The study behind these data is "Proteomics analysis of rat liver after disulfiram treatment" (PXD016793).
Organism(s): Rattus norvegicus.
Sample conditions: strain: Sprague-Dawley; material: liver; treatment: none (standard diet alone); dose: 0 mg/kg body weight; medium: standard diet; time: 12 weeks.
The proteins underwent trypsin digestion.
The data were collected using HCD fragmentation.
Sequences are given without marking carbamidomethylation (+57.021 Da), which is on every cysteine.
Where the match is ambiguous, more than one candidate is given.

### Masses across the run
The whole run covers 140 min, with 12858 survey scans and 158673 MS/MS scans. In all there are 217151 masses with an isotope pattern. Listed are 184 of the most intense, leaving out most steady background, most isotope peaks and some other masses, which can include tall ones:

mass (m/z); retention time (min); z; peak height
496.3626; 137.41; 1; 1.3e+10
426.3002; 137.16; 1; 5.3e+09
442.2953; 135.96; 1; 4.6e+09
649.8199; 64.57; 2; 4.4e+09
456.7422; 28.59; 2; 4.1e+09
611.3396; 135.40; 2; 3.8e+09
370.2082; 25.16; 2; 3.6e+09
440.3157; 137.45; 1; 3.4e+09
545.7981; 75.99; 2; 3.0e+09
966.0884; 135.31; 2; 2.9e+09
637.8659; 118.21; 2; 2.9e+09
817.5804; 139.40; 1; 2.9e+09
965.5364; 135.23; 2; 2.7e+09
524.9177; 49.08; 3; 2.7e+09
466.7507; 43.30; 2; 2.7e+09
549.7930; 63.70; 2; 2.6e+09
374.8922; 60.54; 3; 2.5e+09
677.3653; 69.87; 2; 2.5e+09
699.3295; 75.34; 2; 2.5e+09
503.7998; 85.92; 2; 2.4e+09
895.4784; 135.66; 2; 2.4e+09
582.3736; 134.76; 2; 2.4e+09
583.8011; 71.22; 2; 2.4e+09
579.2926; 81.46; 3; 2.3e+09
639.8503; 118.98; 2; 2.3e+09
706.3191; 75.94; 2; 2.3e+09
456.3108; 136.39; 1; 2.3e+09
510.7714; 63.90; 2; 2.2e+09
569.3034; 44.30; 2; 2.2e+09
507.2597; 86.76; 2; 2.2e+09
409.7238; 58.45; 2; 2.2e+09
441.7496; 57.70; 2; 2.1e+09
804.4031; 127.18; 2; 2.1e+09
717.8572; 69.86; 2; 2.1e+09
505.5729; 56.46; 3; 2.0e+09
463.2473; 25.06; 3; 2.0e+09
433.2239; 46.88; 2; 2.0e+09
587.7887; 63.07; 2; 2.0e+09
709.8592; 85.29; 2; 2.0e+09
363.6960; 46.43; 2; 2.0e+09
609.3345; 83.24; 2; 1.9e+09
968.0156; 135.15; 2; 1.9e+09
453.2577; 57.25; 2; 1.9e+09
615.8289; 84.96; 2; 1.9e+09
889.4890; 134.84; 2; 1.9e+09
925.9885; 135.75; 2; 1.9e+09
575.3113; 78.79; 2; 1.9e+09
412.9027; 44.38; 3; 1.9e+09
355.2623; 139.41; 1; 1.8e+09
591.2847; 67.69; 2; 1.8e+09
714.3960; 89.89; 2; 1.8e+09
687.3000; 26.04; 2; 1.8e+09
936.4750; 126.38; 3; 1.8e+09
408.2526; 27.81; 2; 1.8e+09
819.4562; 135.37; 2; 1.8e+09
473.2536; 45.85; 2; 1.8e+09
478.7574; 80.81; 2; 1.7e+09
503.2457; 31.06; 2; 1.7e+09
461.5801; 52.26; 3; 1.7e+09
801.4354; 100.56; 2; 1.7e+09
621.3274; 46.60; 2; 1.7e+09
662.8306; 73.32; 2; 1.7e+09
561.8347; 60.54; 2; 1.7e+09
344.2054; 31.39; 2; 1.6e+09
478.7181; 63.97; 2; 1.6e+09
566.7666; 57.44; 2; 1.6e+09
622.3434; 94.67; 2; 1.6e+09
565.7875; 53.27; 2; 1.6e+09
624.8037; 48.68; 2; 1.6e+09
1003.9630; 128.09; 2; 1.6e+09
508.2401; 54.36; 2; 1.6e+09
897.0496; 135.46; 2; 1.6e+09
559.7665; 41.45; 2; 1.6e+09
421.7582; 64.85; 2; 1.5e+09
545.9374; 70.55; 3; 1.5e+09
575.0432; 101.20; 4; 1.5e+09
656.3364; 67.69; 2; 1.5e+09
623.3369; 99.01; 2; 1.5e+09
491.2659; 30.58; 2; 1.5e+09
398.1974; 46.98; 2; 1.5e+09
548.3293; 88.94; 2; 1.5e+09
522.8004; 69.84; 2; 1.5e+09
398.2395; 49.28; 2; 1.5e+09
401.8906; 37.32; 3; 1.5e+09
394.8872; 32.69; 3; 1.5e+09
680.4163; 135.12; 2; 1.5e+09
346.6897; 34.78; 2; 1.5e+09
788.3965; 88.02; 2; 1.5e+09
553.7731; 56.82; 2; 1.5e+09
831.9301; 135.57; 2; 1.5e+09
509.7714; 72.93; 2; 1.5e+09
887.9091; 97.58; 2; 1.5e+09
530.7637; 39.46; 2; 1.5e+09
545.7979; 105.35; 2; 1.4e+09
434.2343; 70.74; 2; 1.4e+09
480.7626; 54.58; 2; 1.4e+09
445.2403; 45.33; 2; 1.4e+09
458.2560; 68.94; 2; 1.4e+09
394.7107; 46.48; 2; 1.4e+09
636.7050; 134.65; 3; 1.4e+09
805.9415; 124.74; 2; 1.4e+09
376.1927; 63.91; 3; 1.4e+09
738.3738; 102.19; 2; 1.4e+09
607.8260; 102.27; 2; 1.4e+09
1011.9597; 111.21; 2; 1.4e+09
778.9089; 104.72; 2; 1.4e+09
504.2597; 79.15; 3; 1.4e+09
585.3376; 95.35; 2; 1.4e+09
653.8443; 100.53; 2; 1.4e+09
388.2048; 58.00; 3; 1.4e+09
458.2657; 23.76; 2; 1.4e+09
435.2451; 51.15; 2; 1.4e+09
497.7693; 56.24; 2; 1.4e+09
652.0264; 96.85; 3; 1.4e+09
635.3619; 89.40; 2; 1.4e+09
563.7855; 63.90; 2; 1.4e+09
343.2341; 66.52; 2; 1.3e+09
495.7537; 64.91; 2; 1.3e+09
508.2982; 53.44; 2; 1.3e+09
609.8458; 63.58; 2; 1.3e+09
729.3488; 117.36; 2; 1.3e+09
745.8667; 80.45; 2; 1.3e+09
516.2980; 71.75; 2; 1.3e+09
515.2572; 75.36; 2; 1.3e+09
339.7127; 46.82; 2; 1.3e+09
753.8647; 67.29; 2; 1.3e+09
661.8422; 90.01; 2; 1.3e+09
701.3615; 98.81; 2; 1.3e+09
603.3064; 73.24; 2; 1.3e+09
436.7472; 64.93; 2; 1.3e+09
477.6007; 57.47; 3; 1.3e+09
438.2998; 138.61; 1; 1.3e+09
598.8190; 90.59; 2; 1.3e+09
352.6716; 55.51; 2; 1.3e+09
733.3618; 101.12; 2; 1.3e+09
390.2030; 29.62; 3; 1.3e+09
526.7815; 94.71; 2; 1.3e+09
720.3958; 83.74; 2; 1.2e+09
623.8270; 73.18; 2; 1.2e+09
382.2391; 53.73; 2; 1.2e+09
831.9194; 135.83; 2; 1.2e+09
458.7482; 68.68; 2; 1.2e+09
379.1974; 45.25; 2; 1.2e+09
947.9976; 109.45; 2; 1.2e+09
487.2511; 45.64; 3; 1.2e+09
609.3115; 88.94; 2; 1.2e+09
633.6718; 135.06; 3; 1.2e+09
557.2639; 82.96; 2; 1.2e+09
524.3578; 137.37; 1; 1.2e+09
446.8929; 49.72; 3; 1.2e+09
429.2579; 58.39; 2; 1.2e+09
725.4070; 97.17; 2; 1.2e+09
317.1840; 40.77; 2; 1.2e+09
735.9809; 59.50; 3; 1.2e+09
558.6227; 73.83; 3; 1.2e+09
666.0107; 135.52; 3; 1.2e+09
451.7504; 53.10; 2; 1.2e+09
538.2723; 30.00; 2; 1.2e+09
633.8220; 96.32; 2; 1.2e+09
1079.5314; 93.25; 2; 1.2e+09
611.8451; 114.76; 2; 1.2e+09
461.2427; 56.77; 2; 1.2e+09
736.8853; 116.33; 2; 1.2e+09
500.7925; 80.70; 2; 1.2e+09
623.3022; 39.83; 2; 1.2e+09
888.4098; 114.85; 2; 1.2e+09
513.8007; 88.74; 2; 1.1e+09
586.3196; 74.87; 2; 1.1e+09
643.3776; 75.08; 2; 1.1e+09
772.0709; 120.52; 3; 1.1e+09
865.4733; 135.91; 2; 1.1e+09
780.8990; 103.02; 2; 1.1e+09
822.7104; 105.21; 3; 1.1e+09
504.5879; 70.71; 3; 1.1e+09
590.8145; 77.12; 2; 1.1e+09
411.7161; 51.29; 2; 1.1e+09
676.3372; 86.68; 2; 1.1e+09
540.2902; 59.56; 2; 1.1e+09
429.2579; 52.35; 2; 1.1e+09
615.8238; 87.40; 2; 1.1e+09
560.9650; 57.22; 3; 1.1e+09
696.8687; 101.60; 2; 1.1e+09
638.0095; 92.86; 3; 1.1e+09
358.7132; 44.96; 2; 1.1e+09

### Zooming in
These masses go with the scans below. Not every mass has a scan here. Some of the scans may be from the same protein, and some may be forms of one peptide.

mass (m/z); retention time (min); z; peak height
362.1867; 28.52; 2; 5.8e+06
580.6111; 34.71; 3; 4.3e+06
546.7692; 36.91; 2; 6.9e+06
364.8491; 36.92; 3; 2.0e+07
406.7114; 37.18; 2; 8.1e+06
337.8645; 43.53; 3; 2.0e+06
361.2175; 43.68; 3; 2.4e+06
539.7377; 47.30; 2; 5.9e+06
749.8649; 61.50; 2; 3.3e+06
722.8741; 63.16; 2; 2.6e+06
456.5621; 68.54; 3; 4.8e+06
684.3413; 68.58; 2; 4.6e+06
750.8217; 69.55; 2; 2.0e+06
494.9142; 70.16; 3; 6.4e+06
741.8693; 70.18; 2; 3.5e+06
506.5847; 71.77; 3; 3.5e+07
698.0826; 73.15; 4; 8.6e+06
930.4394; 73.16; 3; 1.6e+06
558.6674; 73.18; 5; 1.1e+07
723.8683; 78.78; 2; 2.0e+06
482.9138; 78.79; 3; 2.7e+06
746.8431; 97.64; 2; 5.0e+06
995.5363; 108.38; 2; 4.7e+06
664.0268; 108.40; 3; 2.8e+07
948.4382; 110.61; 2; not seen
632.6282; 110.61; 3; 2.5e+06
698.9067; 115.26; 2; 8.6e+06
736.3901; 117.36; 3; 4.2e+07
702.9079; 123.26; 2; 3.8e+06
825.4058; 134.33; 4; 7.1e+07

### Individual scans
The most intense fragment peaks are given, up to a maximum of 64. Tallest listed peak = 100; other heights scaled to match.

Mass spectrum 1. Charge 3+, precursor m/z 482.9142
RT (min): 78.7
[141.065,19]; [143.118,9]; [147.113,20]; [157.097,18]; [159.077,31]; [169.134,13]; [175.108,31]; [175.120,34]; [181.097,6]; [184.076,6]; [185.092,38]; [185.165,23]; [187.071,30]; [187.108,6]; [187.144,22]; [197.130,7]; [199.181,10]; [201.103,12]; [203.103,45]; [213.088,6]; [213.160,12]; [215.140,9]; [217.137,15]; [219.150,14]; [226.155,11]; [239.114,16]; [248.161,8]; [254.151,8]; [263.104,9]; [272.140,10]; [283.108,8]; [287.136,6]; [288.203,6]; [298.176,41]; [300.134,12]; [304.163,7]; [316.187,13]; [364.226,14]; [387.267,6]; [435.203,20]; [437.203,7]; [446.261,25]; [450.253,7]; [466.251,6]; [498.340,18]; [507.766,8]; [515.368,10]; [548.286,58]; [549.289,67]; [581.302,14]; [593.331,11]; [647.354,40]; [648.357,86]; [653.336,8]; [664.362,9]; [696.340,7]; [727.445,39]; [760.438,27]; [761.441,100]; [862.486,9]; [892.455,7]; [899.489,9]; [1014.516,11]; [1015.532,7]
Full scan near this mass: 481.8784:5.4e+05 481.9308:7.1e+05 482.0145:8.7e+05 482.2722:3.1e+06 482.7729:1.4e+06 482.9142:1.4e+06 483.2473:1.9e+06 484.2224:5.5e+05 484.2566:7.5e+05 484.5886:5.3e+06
Plausible peptides:
  GEVFDGDPDKVLR (99%)
Protein: Mitochondrial import inner membrane translocase subunit TIM44 (Timm44, O35094)
Annotated peaks: 175.12 [y1], 288.20 [y2], 387.27 [y3], 515.37 [y4], 727.45 [y6], 364.23 [y6(2+)], 899.49 [y8], 450.25 [y8(2+)], 1014.52 [y9], 507.77 [y9(2+)], 581.30 [y10(2+)], 187.07 [b2], 498.34 [y4-NH3], 159.08 [a2]
Further peaks fit a co-eluting peptide: TTLVIMER/2 at m/z 481.77, with 203.10 [b2], 304.16 [y2], 316.19 [b3], 435.20 [y3], 548.29 [y4], 647.35 [y5], 760.44 [y6]

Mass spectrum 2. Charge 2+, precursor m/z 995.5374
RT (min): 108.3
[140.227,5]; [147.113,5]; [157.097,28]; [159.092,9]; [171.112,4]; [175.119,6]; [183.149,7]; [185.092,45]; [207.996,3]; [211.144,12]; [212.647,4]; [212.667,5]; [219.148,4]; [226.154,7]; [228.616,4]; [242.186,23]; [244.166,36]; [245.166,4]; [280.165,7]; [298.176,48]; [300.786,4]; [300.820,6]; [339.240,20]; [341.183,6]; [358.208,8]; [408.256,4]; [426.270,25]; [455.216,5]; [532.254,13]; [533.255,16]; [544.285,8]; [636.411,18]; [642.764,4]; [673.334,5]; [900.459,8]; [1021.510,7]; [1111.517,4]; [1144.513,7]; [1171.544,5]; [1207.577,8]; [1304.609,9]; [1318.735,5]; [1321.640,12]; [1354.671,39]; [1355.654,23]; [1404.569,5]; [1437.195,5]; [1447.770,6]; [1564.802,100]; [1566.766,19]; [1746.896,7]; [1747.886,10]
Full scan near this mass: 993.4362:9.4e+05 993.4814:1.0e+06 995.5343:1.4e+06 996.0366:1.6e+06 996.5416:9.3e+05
Plausible peptides:
  SPLKPLPLEDQVEWNPK (99%)
Protein: Lysophosphatidic acid phosphatase type 6 (Acp6, F6Q1U6)
Annotated peaks: 147.11 [y1], 244.17 [y2], 358.21 [y3], 544.29 [y4], 673.33 [y5], 900.46 [y7], 1144.51 [y9], 1354.67 [y11], 1564.80 [y13], 185.09 [b2], 298.18 [b3], 426.27 [b4], 636.41 [b6], 1746.90 [b15], 226.15 [y2-H2O], 341.18 [y3-NH3], 280.17 [b3-H2O], 408.26 [b4-H2O], 157.10 [a2], 183.15 [PL-CO internal], 211.14 [PL internal], 242.19 [LK internal], 339.24 [PLK internal], 455.22 [PLED internal], 159.09 [W immonium], 1747.89 [b15+i]

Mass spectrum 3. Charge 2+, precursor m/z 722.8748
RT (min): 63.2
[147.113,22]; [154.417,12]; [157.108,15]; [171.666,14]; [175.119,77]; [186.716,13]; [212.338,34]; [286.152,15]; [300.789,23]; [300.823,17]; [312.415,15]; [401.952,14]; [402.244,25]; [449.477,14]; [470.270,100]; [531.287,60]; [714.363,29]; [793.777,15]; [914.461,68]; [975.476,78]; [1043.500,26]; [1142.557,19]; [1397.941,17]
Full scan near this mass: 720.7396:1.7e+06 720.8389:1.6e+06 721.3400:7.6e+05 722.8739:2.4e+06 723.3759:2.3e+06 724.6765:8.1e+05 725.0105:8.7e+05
Plausible peptides:
  RVVDSIEDEVQR (90%)
Protein: Phenylalanine--tRNA ligase alpha subunit (Farsa, Q505J8)
Annotated peaks: 175.12 [y1], 402.24 [y3], 531.29 [y4], 975.48 [y8], 470.27 [b4], 914.46 [b8], 1043.50 [b9], 1142.56 [b10], 157.11 [y1-H2O], 286.15 [y2-NH3], 714.36 [precursor-NH3(2+)]

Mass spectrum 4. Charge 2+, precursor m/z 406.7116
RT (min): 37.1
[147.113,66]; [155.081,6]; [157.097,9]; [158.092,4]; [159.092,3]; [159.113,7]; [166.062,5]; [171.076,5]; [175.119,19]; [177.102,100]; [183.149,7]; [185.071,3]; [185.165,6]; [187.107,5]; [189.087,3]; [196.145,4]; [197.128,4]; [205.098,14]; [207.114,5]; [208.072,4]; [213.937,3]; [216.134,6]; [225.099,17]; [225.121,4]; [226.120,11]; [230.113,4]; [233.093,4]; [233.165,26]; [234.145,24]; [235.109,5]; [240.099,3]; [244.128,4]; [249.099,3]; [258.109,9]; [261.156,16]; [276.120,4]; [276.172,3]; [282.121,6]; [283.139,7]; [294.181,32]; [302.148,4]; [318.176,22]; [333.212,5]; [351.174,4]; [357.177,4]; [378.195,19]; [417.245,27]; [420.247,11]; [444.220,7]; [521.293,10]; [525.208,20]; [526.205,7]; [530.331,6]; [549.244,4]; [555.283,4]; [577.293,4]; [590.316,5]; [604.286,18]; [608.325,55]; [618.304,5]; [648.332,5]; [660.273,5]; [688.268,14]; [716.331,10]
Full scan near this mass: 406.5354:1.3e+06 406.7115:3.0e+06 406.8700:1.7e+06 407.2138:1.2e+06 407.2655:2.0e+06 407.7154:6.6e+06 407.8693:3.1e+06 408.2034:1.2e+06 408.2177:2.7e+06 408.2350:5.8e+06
Plausible peptides:
  GFSTSVSK (99%)
Protein: Phenylalanine--tRNA ligase alpha subunit (Farsa, Q505J8)
Annotated peaks: 147.11 [y1], 234.15 [y2], 333.21 [y3], 420.25 [y4], 521.29 [y5], 608.33 [y6], 378.20 [y7(2+)], 205.10 [b2], 216.13 [y2-H2O], 590.32 [y6-H2O], 177.10 [a2], 159.11 [SV-CO internal], 171.08 [ST-H2O internal], 187.11 [SV internal], 189.09 [ST internal], 207.11 [FS-CO internal], 235.11 [FS internal], 258.11 [STS-H2O internal], 276.12 [STS internal]
Further peaks fit a co-eluting peptide: SHGQDYLVGNK/3 at m/z 406.54, with 225.10 [b2], 261.16 [y2], 282.12 [b3], 318.18 [y3], 417.25 [y4], 525.21 [b5], 530.33 [y5], 688.27 [b6]

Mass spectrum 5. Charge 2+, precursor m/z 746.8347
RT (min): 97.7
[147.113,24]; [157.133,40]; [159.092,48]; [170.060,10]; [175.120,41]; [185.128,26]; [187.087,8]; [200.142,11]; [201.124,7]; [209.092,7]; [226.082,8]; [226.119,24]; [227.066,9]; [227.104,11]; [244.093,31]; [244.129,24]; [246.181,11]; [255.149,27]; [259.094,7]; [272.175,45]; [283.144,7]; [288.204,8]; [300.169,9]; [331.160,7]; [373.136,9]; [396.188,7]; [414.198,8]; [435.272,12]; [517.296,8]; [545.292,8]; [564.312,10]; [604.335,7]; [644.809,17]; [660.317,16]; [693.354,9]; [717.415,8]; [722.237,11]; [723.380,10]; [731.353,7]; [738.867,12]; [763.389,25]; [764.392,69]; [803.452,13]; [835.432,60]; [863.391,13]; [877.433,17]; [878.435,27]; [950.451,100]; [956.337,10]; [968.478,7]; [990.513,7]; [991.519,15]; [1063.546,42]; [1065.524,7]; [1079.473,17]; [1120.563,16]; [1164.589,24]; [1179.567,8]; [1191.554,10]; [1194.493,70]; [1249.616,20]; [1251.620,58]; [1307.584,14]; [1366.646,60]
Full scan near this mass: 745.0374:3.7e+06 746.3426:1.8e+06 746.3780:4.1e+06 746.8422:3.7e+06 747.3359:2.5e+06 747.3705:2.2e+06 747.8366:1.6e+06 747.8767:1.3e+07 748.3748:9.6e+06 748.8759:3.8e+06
Plausible peptides: unknown

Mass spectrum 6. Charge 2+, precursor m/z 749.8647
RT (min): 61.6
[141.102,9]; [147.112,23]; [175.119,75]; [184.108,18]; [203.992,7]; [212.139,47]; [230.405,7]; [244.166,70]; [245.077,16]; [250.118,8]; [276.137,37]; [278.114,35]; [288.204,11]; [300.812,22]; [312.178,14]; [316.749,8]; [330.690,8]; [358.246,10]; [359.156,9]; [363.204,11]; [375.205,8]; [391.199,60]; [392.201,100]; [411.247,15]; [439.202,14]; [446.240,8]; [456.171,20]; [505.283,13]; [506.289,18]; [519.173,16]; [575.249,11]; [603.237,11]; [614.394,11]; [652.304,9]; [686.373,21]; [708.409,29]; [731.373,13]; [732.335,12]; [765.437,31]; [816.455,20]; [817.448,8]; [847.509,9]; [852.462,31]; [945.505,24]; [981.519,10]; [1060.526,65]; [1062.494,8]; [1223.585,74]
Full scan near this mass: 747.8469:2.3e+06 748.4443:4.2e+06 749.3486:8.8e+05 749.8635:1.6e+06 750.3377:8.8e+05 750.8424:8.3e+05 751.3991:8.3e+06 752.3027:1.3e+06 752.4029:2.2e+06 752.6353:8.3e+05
Plausible peptides:
  M[+15.9949]KYDESDNVLIR (99%)
Protein: Mitochondrial import inner membrane translocase subunit TIM44 (Timm44, O35094)
Annotated peaks: 175.12 [y1], 288.20 [y2], 614.39 [y5], 816.46 [y7], 945.51 [y8], 1060.53 [y9], 1223.59 [y10], 276.14 [b2], 439.20 [b3], 212.14 [b2-CH4SO], 375.21 [b3-CH4SO]

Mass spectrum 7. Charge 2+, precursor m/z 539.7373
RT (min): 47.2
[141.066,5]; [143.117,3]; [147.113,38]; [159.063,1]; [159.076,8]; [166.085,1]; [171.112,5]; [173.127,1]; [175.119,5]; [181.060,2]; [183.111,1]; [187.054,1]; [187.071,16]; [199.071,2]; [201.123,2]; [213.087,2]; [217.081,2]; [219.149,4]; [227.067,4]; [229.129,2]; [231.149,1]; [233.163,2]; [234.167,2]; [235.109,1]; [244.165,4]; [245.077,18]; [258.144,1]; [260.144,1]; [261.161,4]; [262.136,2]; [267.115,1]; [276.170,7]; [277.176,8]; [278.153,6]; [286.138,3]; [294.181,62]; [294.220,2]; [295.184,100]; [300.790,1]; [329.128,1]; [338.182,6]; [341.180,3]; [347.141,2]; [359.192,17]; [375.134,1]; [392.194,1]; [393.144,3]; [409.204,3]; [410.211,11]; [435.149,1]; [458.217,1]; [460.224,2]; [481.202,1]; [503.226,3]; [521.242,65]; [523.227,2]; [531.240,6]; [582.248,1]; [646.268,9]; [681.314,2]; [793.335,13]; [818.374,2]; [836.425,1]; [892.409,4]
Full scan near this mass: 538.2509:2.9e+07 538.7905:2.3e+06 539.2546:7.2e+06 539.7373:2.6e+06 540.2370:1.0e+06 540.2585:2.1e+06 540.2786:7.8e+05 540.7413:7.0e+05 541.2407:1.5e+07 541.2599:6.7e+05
Against scan 1, this peptide measures about 368.26 Da lighter. Shared peaks include that scan's b2. Shifted by that mass: that scan's y4 to 147.11 (y1 here), y6 to 359.19 (y3 here), y8 to 531.24 (y5 here), y9 to 646.27 (y6 here).
Plausible peptides:
  GEVFDGDPDK (99%)
Protein: Mitochondrial import inner membrane translocase subunit TIM44 (Timm44, O35094)
Annotated peaks: 147.11 [y1], 262.14 [y2], 359.19 [y3], 531.24 [y5], 646.27 [y6], 793.34 [y7], 892.41 [y8], 187.07 [b2], 286.14 [b3], 341.18 [y3-H2O], 159.08 [a2], 258.14 [a3], 435.15 [FDGD internal]

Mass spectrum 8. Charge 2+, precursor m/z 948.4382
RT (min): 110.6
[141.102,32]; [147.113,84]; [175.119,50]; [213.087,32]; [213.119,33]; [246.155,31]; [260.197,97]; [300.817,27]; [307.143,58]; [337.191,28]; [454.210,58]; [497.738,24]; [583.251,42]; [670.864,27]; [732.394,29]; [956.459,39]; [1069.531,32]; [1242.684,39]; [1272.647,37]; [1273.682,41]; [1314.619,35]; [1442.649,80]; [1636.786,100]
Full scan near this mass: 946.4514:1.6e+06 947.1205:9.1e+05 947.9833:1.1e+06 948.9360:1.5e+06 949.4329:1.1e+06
Plausible peptides:
  LRDEELAELEDEFCK (90%)
Protein: Tumor necrosis factor receptor type 1-associated DEATH domain protein (Tradd, A0ABK0LCX6)
Annotated peaks: 147.11 [y1], 307.14 [y2], 454.21 [y3], 583.25 [y4], 956.46 [b8], 1069.53 [b9], 1442.65 [b12]

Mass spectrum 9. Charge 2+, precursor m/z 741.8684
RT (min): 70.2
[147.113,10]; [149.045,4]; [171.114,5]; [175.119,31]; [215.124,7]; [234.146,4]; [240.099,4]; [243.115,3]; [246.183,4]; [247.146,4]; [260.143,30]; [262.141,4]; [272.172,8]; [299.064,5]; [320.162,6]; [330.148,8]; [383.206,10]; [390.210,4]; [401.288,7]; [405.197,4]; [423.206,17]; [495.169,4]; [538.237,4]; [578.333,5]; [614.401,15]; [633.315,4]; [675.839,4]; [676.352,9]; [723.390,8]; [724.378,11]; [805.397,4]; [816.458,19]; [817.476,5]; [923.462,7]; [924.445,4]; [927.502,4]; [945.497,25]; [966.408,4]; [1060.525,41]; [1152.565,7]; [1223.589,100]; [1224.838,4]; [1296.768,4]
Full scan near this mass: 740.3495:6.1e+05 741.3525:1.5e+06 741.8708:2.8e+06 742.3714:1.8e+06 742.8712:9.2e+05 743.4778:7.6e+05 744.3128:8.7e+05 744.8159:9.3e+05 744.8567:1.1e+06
Compared with scan 6, the neutral mass is about 15.99 Da lighter. Recurring here: scan 6's y1, y5, y7, y8, y9 and y10. Moved by the same mass: that scan's b2 to 260.14, b3 to 423.21.
Plausible peptides:
  MKYDESDNVLIR (99%)
Protein: Mitochondrial import inner membrane translocase subunit TIM44 (Timm44, O35094)
Annotated peaks: 175.12 [y1], 401.29 [y3], 614.40 [y5], 816.46 [y7], 945.50 [y8], 1060.53 [y9], 1223.59 [y10], 676.35 [y11(2+)], 260.14 [b2], 423.21 [b3], 538.24 [b4], 243.12 [b2-NH3], 405.20 [b3-H2O], 495.17 [YDES internal]

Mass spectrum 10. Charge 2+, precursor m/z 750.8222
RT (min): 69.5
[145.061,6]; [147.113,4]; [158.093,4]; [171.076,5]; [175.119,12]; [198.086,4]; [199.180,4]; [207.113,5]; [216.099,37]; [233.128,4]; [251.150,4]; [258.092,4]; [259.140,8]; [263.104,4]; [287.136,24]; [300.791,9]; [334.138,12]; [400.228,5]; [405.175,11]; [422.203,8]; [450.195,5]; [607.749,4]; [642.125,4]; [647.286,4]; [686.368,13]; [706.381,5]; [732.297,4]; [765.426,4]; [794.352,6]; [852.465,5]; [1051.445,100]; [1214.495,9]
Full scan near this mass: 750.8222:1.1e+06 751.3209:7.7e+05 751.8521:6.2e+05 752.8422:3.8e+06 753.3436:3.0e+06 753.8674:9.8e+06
Plausible peptides:
  SGAAYPCFCSPQR (99%)
Protein: Nondiscriminating glutamyl-tRNA synthetase EARS2, mitochondrial (Ears2, M0RAI4)
Annotated peaks: 175.12 [y1], 400.23 [y3], 647.29 [y5], 794.35 [y6], 1051.45 [y8], 1214.50 [y9], 607.75 [y9(2+)], 145.06 [b2], 216.10 [b3], 287.14 [b4], 450.20 [b5], 158.09 [y1-NH3], 198.09 [b3-H2O], 259.14 [a4], 422.20 [a5], 258.09 [PC internal]

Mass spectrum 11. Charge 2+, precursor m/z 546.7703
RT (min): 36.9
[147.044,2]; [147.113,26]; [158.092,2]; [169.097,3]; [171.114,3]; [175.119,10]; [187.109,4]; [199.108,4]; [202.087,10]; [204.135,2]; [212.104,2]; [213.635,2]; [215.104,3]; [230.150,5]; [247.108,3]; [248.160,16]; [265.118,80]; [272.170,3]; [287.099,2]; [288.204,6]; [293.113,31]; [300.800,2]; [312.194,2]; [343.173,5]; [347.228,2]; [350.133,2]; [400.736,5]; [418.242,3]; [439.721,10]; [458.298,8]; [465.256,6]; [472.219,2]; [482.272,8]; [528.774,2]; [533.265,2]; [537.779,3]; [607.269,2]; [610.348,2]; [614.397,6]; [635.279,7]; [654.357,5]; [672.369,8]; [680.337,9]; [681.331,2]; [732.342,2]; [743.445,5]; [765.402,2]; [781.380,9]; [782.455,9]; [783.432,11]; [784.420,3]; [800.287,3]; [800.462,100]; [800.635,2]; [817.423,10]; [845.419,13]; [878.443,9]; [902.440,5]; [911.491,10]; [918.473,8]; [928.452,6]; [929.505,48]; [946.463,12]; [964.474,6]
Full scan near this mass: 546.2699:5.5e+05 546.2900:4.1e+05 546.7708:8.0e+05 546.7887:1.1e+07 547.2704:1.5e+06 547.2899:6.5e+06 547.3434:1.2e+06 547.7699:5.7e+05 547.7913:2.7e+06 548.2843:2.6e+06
Plausible peptides:
  VDPTFDKDR (90%)
Protein: Mitochondrial import inner membrane translocase subunit TIM44 (Timm44, O35094)
Annotated peaks: 175.12 [y1], 418.24 [y3], 533.27 [y4], 680.34 [y5], 781.38 [y6], 878.44 [y7], 439.72 [y7(2+)], 215.10 [b2], 158.09 [y1-NH3], 187.11 [a2]

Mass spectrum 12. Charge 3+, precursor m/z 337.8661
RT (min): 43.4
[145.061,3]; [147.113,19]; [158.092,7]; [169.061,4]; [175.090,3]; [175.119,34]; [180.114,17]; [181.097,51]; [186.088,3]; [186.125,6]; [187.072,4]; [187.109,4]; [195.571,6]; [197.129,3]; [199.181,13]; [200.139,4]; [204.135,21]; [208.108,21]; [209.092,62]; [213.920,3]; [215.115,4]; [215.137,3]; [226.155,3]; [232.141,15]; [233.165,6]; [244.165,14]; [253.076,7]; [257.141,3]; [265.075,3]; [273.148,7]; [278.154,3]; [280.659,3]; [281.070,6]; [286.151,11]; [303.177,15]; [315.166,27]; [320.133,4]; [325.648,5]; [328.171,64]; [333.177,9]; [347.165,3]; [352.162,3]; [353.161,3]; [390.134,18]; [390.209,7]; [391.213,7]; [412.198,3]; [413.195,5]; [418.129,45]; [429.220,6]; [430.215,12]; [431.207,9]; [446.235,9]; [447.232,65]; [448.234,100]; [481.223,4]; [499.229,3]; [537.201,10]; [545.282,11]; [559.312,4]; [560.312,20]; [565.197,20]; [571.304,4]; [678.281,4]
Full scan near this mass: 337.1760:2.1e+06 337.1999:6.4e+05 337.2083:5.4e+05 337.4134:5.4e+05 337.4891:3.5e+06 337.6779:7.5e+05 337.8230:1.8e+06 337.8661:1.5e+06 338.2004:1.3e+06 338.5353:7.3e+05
Plausible peptides: no peptide assigned

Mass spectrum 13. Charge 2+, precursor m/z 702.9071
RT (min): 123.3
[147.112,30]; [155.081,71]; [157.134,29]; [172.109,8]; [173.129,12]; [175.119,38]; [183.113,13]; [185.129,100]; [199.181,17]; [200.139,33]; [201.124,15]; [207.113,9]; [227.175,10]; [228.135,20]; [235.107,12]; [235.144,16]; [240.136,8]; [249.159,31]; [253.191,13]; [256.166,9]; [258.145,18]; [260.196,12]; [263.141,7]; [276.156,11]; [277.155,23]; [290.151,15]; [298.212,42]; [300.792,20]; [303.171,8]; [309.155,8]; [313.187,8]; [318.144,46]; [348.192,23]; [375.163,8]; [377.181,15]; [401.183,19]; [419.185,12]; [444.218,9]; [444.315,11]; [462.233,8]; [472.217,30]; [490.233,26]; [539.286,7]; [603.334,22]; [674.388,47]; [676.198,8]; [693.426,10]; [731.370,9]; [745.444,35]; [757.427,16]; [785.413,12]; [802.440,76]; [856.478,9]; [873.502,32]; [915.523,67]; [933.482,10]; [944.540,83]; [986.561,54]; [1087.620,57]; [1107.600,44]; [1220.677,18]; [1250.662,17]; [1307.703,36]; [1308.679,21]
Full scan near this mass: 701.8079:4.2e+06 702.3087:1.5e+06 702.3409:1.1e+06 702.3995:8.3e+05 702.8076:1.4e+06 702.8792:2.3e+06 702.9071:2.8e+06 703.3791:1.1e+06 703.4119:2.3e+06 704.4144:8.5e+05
Plausible peptides:
  LALYAQATEALLK (99%)
Protein: Nondiscriminating glutamyl-tRNA synthetase EARS2, mitochondrial (Ears2, M0RAI4)
Annotated peaks: 147.11 [y1], 260.20 [y2], 444.32 [y4], 745.44 [y7], 873.50 [y8], 944.54 [y9], 1107.60 [y10], 1220.68 [y11], 185.13 [b2], 298.21 [b3], 856.48 [y8-NH3], 157.13 [a2], 348.19 [ALY internal]

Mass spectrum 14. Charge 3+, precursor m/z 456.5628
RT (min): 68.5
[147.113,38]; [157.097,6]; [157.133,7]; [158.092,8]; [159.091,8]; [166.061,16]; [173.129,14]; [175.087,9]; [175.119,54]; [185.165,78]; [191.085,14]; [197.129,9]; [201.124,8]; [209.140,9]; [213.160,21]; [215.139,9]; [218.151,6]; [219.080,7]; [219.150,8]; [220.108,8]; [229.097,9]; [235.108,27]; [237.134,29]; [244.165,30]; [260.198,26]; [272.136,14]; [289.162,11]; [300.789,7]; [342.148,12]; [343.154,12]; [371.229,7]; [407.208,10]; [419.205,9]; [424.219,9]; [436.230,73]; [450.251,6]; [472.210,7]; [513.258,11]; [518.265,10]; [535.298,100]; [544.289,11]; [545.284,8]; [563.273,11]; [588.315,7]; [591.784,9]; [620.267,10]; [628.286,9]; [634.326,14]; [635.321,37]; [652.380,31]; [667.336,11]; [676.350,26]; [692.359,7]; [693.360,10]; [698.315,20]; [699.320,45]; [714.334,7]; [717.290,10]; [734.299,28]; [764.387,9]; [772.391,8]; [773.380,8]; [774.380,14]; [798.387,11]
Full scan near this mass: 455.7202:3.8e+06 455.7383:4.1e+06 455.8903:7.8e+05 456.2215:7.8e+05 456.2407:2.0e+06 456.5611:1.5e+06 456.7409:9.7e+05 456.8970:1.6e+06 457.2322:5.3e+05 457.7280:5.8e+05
Plausible peptides:
  DFKDNNVVFNR (99%)
Protein: Mitochondrial import inner membrane translocase subunit TIM44 (Timm44, O35094)
Annotated peaks: 175.12 [y1], 289.16 [y2], 436.23 [y3], 535.30 [y4], 620.27 [b5], 158.09 [y1-NH3], 272.14 [y2-NH3], 419.21 [y3-NH3], 544.29 [y9-H2O(2+)], 717.29 [b6-NH3], 235.11 [a2]

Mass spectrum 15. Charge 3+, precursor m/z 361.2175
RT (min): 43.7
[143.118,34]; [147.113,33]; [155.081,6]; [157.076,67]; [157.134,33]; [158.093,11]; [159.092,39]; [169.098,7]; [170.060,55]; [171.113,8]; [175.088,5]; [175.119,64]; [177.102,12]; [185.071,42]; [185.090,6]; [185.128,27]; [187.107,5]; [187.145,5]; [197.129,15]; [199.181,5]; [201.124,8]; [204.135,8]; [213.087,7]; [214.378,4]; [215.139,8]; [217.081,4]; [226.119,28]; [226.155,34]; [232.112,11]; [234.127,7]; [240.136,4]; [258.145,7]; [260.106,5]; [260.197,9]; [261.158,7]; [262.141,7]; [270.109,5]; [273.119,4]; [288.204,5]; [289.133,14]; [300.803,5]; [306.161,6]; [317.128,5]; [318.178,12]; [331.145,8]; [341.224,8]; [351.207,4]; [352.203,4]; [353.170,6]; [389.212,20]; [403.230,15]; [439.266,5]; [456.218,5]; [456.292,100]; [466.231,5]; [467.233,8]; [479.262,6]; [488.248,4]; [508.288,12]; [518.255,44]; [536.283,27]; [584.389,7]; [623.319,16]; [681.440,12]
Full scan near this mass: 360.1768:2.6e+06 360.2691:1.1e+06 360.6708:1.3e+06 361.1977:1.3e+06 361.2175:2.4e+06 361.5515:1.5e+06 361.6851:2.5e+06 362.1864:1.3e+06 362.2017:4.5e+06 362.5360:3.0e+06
Plausible peptides:
  LATDPKPAIR (90%)
Protein: Nondiscriminating glutamyl-tRNA synthetase EARS2, mitochondrial (Ears2, M0RAI4)
Annotated peaks: 175.12 [y1], 288.20 [y2], 456.29 [y4], 584.39 [y5], 681.44 [y6], 341.22 [y6(2+)], 185.13 [b2], 158.09 [y1-NH3], 439.27 [y4-NH3], 389.21 [b8-NH3(2+)], 157.13 [a2]

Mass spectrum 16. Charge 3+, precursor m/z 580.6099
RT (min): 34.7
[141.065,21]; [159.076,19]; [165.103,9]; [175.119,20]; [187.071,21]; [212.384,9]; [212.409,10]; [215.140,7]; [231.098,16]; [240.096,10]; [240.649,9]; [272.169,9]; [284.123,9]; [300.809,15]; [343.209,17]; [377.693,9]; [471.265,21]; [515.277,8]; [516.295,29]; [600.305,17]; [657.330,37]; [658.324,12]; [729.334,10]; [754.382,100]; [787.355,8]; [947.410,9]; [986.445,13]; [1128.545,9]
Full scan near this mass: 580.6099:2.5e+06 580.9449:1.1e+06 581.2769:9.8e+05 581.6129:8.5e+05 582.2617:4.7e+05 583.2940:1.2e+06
Plausible peptides:
  ADGEKVEEQPGEQAPR (99%)
Protein: Hepatoma-derived growth factor-related protein 2 (Hdgfl2, Q925G1)
Annotated peaks: 175.12 [y1], 272.17 [y2], 343.21 [y3], 471.27 [y4], 657.33 [y6], 754.38 [y7], 377.69 [y7(2+)], 187.07 [b2], 600.31 [b6], 729.33 [b7], 986.45 [b9], 159.08 [a2], 284.12 [PGE internal]

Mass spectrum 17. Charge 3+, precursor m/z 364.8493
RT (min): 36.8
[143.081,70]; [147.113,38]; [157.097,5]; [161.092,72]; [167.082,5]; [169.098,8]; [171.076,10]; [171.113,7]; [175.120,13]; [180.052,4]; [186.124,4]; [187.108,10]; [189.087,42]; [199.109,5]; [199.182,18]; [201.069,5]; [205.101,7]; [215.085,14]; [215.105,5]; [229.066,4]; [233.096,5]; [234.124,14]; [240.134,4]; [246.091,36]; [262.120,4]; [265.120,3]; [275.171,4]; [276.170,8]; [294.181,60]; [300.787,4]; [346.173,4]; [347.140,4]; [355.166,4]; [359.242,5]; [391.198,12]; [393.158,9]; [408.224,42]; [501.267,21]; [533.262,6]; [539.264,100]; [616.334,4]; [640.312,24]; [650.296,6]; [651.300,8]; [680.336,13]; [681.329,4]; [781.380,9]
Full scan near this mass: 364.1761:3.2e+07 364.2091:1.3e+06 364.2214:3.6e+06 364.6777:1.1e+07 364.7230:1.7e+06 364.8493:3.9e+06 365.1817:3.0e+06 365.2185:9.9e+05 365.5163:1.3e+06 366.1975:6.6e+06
Same neutral mass as scan 11, at another charge and at about the same time. Shared peaks include scan 11's b2, y1, y4, y5 and y6.
Plausible peptides:
  VDPTFDKDR (90%)
Protein: Mitochondrial import inner membrane translocase subunit TIM44 (Timm44, O35094)
Annotated peaks: 175.12 [y1], 533.26 [y4], 680.34 [y5], 781.38 [y6], 391.20 [y6(2+)], 215.11 [b2], 187.11 [a2]

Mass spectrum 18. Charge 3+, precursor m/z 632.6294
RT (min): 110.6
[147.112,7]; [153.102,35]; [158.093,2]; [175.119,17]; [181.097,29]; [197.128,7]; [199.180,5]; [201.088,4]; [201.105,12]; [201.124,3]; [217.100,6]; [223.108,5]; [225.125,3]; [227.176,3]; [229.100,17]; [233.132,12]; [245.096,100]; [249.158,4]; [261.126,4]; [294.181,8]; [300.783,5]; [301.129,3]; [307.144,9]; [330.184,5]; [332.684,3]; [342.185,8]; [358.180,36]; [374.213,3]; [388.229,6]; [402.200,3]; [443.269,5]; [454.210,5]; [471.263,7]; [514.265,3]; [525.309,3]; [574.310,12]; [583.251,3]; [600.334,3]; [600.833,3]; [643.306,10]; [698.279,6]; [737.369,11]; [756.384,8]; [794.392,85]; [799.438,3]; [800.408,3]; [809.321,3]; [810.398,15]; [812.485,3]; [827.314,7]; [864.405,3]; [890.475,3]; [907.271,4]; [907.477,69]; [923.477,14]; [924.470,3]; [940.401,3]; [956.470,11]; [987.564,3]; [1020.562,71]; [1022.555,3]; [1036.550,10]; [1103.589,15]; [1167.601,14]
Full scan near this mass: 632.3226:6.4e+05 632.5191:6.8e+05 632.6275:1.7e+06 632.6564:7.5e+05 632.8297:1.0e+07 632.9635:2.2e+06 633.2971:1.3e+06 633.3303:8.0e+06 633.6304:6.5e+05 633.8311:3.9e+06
Same neutral mass as scan 8, at another charge and at about the same time. Recurring here: scan 8's b8, y1, y2, y3 and y4.
Plausible peptides:
  LRDEELAELEDEFCK (90%)
Protein: Tumor necrosis factor receptor type 1-associated DEATH domain protein (Tradd, A0ABK0LCX6)
Annotated peaks: 147.11 [y1], 307.14 [y2], 454.21 [y3], 583.25 [y4], 698.28 [y5], 827.31 [y6], 940.40 [y7], 514.27 [b4], 643.31 [b5], 756.38 [b6], 956.47 [b8], 809.32 [y6-H2O], 810.40 [b7-NH3]

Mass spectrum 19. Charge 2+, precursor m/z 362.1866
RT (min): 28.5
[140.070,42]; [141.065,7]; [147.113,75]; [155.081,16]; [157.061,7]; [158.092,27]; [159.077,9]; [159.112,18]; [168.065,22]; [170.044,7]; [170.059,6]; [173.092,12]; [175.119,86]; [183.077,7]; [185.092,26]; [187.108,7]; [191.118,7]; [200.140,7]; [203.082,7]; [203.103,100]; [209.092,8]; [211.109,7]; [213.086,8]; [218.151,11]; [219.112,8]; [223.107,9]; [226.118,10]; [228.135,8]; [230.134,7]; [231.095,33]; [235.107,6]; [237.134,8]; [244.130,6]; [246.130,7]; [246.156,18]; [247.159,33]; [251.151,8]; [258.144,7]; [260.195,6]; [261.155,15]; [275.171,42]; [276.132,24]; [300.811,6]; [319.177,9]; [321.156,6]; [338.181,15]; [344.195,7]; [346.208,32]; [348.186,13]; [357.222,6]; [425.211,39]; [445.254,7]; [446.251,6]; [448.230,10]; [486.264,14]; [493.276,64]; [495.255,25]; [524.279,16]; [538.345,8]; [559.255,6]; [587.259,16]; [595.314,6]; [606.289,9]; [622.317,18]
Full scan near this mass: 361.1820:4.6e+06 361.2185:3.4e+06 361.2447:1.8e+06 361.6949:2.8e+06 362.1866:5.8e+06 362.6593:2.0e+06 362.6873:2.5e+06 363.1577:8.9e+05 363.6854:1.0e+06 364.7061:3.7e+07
Plausible peptides:
  TEFAGAK (99%)
Protein: Mitochondrial import inner membrane translocase subunit TIM44 (Timm44, O35094)
Annotated peaks: 147.11 [y1], 218.15 [y2], 275.17 [y3], 346.21 [y4], 493.28 [y5], 622.32 [y6], 231.10 [b2], 200.14 [y2-H2O], 258.14 [y3-NH3], 213.09 [b2-H2O], 559.26 [b6-H2O], 203.10 [a2], 276.13 [FAG internal]

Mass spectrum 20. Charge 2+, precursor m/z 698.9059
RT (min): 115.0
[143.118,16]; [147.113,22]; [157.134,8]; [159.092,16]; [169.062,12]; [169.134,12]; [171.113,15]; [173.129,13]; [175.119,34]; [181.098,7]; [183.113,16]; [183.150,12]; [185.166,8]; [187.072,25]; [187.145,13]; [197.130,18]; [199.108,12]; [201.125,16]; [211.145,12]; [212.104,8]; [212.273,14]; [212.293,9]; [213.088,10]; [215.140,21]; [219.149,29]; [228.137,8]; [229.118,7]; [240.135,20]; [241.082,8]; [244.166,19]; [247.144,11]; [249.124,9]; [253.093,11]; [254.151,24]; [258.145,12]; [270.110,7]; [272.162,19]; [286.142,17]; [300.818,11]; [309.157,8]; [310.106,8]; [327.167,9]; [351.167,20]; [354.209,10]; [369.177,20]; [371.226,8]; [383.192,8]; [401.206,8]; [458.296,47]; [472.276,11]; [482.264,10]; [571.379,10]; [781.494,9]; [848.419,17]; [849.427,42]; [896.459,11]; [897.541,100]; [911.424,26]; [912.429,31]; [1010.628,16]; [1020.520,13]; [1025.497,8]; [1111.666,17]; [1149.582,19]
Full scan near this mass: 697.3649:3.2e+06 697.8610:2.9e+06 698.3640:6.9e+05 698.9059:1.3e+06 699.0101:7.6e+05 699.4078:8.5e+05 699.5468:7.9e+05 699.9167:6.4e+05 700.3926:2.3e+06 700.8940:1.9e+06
Plausible peptides:
  EGVTLPTQLPLTK (99%)
Protein: Cyclic AMP-responsive element-binding protein 3-like protein 3 (Creb3l3, Q5FVM5)
Annotated peaks: 147.11 [y1], 458.30 [y4], 571.38 [y5], 897.54 [y8], 1010.63 [y9], 1111.67 [y10], 187.07 [b2], 286.14 [b3], 169.06 [b2-H2O], 369.18 [b4-H2O], 482.26 [b5-H2O], 258.15 [a3], 309.16 [PTQ-H2O internal], 327.17 [PTQ internal], 371.23 [GVTL internal]

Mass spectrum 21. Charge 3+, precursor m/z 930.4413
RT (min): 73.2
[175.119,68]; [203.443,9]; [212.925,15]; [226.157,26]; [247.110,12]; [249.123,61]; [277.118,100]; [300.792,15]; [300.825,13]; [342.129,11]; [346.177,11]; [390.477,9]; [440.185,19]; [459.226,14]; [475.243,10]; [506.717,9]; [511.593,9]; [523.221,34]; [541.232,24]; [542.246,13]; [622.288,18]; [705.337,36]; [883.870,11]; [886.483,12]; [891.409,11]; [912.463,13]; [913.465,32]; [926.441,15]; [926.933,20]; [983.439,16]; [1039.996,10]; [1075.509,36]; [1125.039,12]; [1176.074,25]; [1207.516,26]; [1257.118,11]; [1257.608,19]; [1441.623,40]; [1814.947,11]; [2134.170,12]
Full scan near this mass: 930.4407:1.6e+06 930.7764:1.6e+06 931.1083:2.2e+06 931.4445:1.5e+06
Plausible peptides:
  FEYTVANLAGGPKPHSHYDTEYHR (99%)
Protein: Lysophosphatidic acid phosphatase type 6 (Acp6, F6Q1U6)
Annotated peaks: 175.12 [y1], 475.24 [y3], 705.34 [y5], 983.44 [y7], 1207.52 [y9], 1441.62 [y11], 926.44 [y16(2+)], 1040.00 [y18(2+)], 1075.51 [y19(2+)], 1125.04 [y20(2+)], 1257.12 [y22(2+)], 277.12 [b2], 440.19 [b3], 541.23 [b4], 523.22 [b4-H2O], 622.29 [b5-H2O], 249.12 [a2], 226.16 [PK internal]

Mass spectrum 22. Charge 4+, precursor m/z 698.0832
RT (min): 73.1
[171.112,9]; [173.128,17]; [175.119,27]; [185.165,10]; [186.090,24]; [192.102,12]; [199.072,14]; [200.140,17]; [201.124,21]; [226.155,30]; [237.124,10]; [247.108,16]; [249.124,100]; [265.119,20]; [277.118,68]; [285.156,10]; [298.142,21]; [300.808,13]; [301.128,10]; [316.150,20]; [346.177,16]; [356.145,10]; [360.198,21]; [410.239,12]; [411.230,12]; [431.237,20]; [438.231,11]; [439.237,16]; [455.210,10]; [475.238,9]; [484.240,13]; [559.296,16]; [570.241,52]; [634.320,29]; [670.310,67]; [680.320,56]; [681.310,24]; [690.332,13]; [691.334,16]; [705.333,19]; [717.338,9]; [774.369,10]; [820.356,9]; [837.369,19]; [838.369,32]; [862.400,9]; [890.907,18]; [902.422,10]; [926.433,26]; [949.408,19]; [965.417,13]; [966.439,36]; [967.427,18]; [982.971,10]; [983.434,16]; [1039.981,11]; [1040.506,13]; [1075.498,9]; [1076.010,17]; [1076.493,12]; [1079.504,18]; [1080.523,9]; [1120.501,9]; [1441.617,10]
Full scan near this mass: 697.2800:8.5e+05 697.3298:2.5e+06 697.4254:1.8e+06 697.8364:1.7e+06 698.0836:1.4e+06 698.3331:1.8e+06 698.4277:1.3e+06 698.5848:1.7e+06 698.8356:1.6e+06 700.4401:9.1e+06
The same neutral mass as scan 21, in a different charge state and at about the same time. The peaks in common include scan 21's y1, y3, y5, y7, y11, y16(2+), y18(2+) and y19(2+).
Plausible peptides:
  FEYTVANLAGGPKPHSHYDTEYHR (99%)
Protein: Lysophosphatidic acid phosphatase type 6 (Acp6, F6Q1U6)
Annotated peaks: 175.12 [y1], 475.24 [y3], 705.33 [y5], 820.36 [y6], 983.43 [y7], 1120.50 [y8], 1441.62 [y11], 862.40 [y14(2+)], 890.91 [y15(2+)], 926.43 [y16(2+)], 982.97 [y17(2+)], 1039.98 [y18(2+)], 1075.50 [y19(2+)], 717.34 [y19(3+)], 277.12 [b2], 965.42 [y7-H2O], 249.12 [a2], 285.16 [VAN internal]

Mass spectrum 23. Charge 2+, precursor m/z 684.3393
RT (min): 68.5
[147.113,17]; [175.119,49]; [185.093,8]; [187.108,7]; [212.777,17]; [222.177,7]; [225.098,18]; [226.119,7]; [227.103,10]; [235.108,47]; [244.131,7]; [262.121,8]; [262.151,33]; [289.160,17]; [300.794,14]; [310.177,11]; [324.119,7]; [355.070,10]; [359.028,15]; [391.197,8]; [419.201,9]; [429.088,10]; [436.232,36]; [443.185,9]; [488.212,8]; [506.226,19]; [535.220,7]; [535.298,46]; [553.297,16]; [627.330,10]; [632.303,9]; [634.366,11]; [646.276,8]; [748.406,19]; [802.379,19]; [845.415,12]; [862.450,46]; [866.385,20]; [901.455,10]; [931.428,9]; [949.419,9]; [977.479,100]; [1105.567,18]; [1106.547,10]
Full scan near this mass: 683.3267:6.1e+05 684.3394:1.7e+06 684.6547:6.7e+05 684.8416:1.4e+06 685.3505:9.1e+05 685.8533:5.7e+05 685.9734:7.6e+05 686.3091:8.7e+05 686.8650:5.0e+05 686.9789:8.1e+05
The same neutral mass as scan 14, at another charge and at about the same time. The peaks in common include scan 14's y1, y2, y3 and y4.
Plausible peptides:
  DFKDNNVVFNR (99%)
Protein: Mitochondrial import inner membrane translocase subunit TIM44 (Timm44, O35094)
Annotated peaks: 175.12 [y1], 289.16 [y2], 436.23 [y3], 535.30 [y4], 634.37 [y5], 748.41 [y6], 862.45 [y7], 977.48 [y8], 1105.57 [y9], 553.30 [y9(2+)], 391.20 [b3], 506.23 [b4], 419.20 [y3-NH3], 845.42 [y7-NH3], 488.21 [b4-H2O], 235.11 [a2], 443.19 [DNNV internal]

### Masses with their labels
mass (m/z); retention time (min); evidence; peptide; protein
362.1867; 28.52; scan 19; TEFAGAK; Timm44
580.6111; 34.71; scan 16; ADGEKVEEQPGEQAPR; Hdgfl2
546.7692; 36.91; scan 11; VDPTFDKDR; Timm44
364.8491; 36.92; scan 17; VDPTFDKDR; Timm44
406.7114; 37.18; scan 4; GFSTSVSK; Farsa
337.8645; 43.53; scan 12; unknown; -
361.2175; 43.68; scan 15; LATDPKPAIR; Ears2
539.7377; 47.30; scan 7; GEVFDGDPDK; Timm44
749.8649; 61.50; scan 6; M[+15.9949]KYDESDNVLIR; Timm44
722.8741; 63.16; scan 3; RVVDSIEDEVQR; Farsa
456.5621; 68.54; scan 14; DFKDNNVVFNR; Timm44
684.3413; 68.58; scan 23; DFKDNNVVFNR; Timm44
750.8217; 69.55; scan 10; SGAAYPCFCSPQR; Ears2
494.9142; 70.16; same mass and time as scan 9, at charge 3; MKYDESDNVLIR; Timm44
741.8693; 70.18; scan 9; MKYDESDNVLIR; Timm44
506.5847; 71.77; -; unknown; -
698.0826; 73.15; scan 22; FEYTVANLAGGPKPHSHYDTEYHR; Acp6
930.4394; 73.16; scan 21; FEYTVANLAGGPKPHSHYDTEYHR; Acp6
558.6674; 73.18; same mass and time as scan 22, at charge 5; FEYTVANLAGGPKPHSHYDTEYHR; Acp6
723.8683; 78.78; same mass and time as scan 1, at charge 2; GEVFDGDPDKVLR; Timm44
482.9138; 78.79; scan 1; GEVFDGDPDKVLR; Timm44
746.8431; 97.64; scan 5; unknown; -
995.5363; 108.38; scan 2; SPLKPLPLEDQVEWNPK; Acp6
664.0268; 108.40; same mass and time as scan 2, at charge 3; SPLKPLPLEDQVEWNPK; Acp6
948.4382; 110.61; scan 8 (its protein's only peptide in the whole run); LRDEELAELEDEFCK; Tradd (rests on one peptide)
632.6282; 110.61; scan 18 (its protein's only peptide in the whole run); LRDEELAELEDEFCK; Tradd (rests on one peptide)
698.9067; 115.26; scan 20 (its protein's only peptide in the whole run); EGVTLPTQLPLTK; Creb3l3 (rests on one peptide)
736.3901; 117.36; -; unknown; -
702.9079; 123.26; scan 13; LALYAQATEALLK; Ears2
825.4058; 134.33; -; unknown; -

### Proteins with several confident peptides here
- Scans 1, 6, 7, 9, 11, 14, 17, 19 and 23: 6 peptides of Mitochondrial import inner membrane translocase subunit TIM44 (Timm44, O35094). These scans cover residues 212-218, 248-258, 264-275, 307-315 and 407-419 of its 453 residues.
- Scans 2, 21 and 22: 2 peptides of Lysophosphatidic acid phosphatase type 6 (Acp6, F6Q1U6). These scans cover residues 51-67 and 77-100 of its 413 residues.
- Scans 3 and 4: 2 peptides of Phenylalanine--tRNA ligase alpha subunit (Farsa, Q505J8). These scans cover residues 127-138 and 180-187 of its 508 residues.
- Scans 10, 13 and 15: 3 peptides of Nondiscriminating glutamyl-tRNA synthetase EARS2, mitochondrial (Ears2, M0RAI4). These scans cover residues 121-146 and 179-188 of its 1115 residues.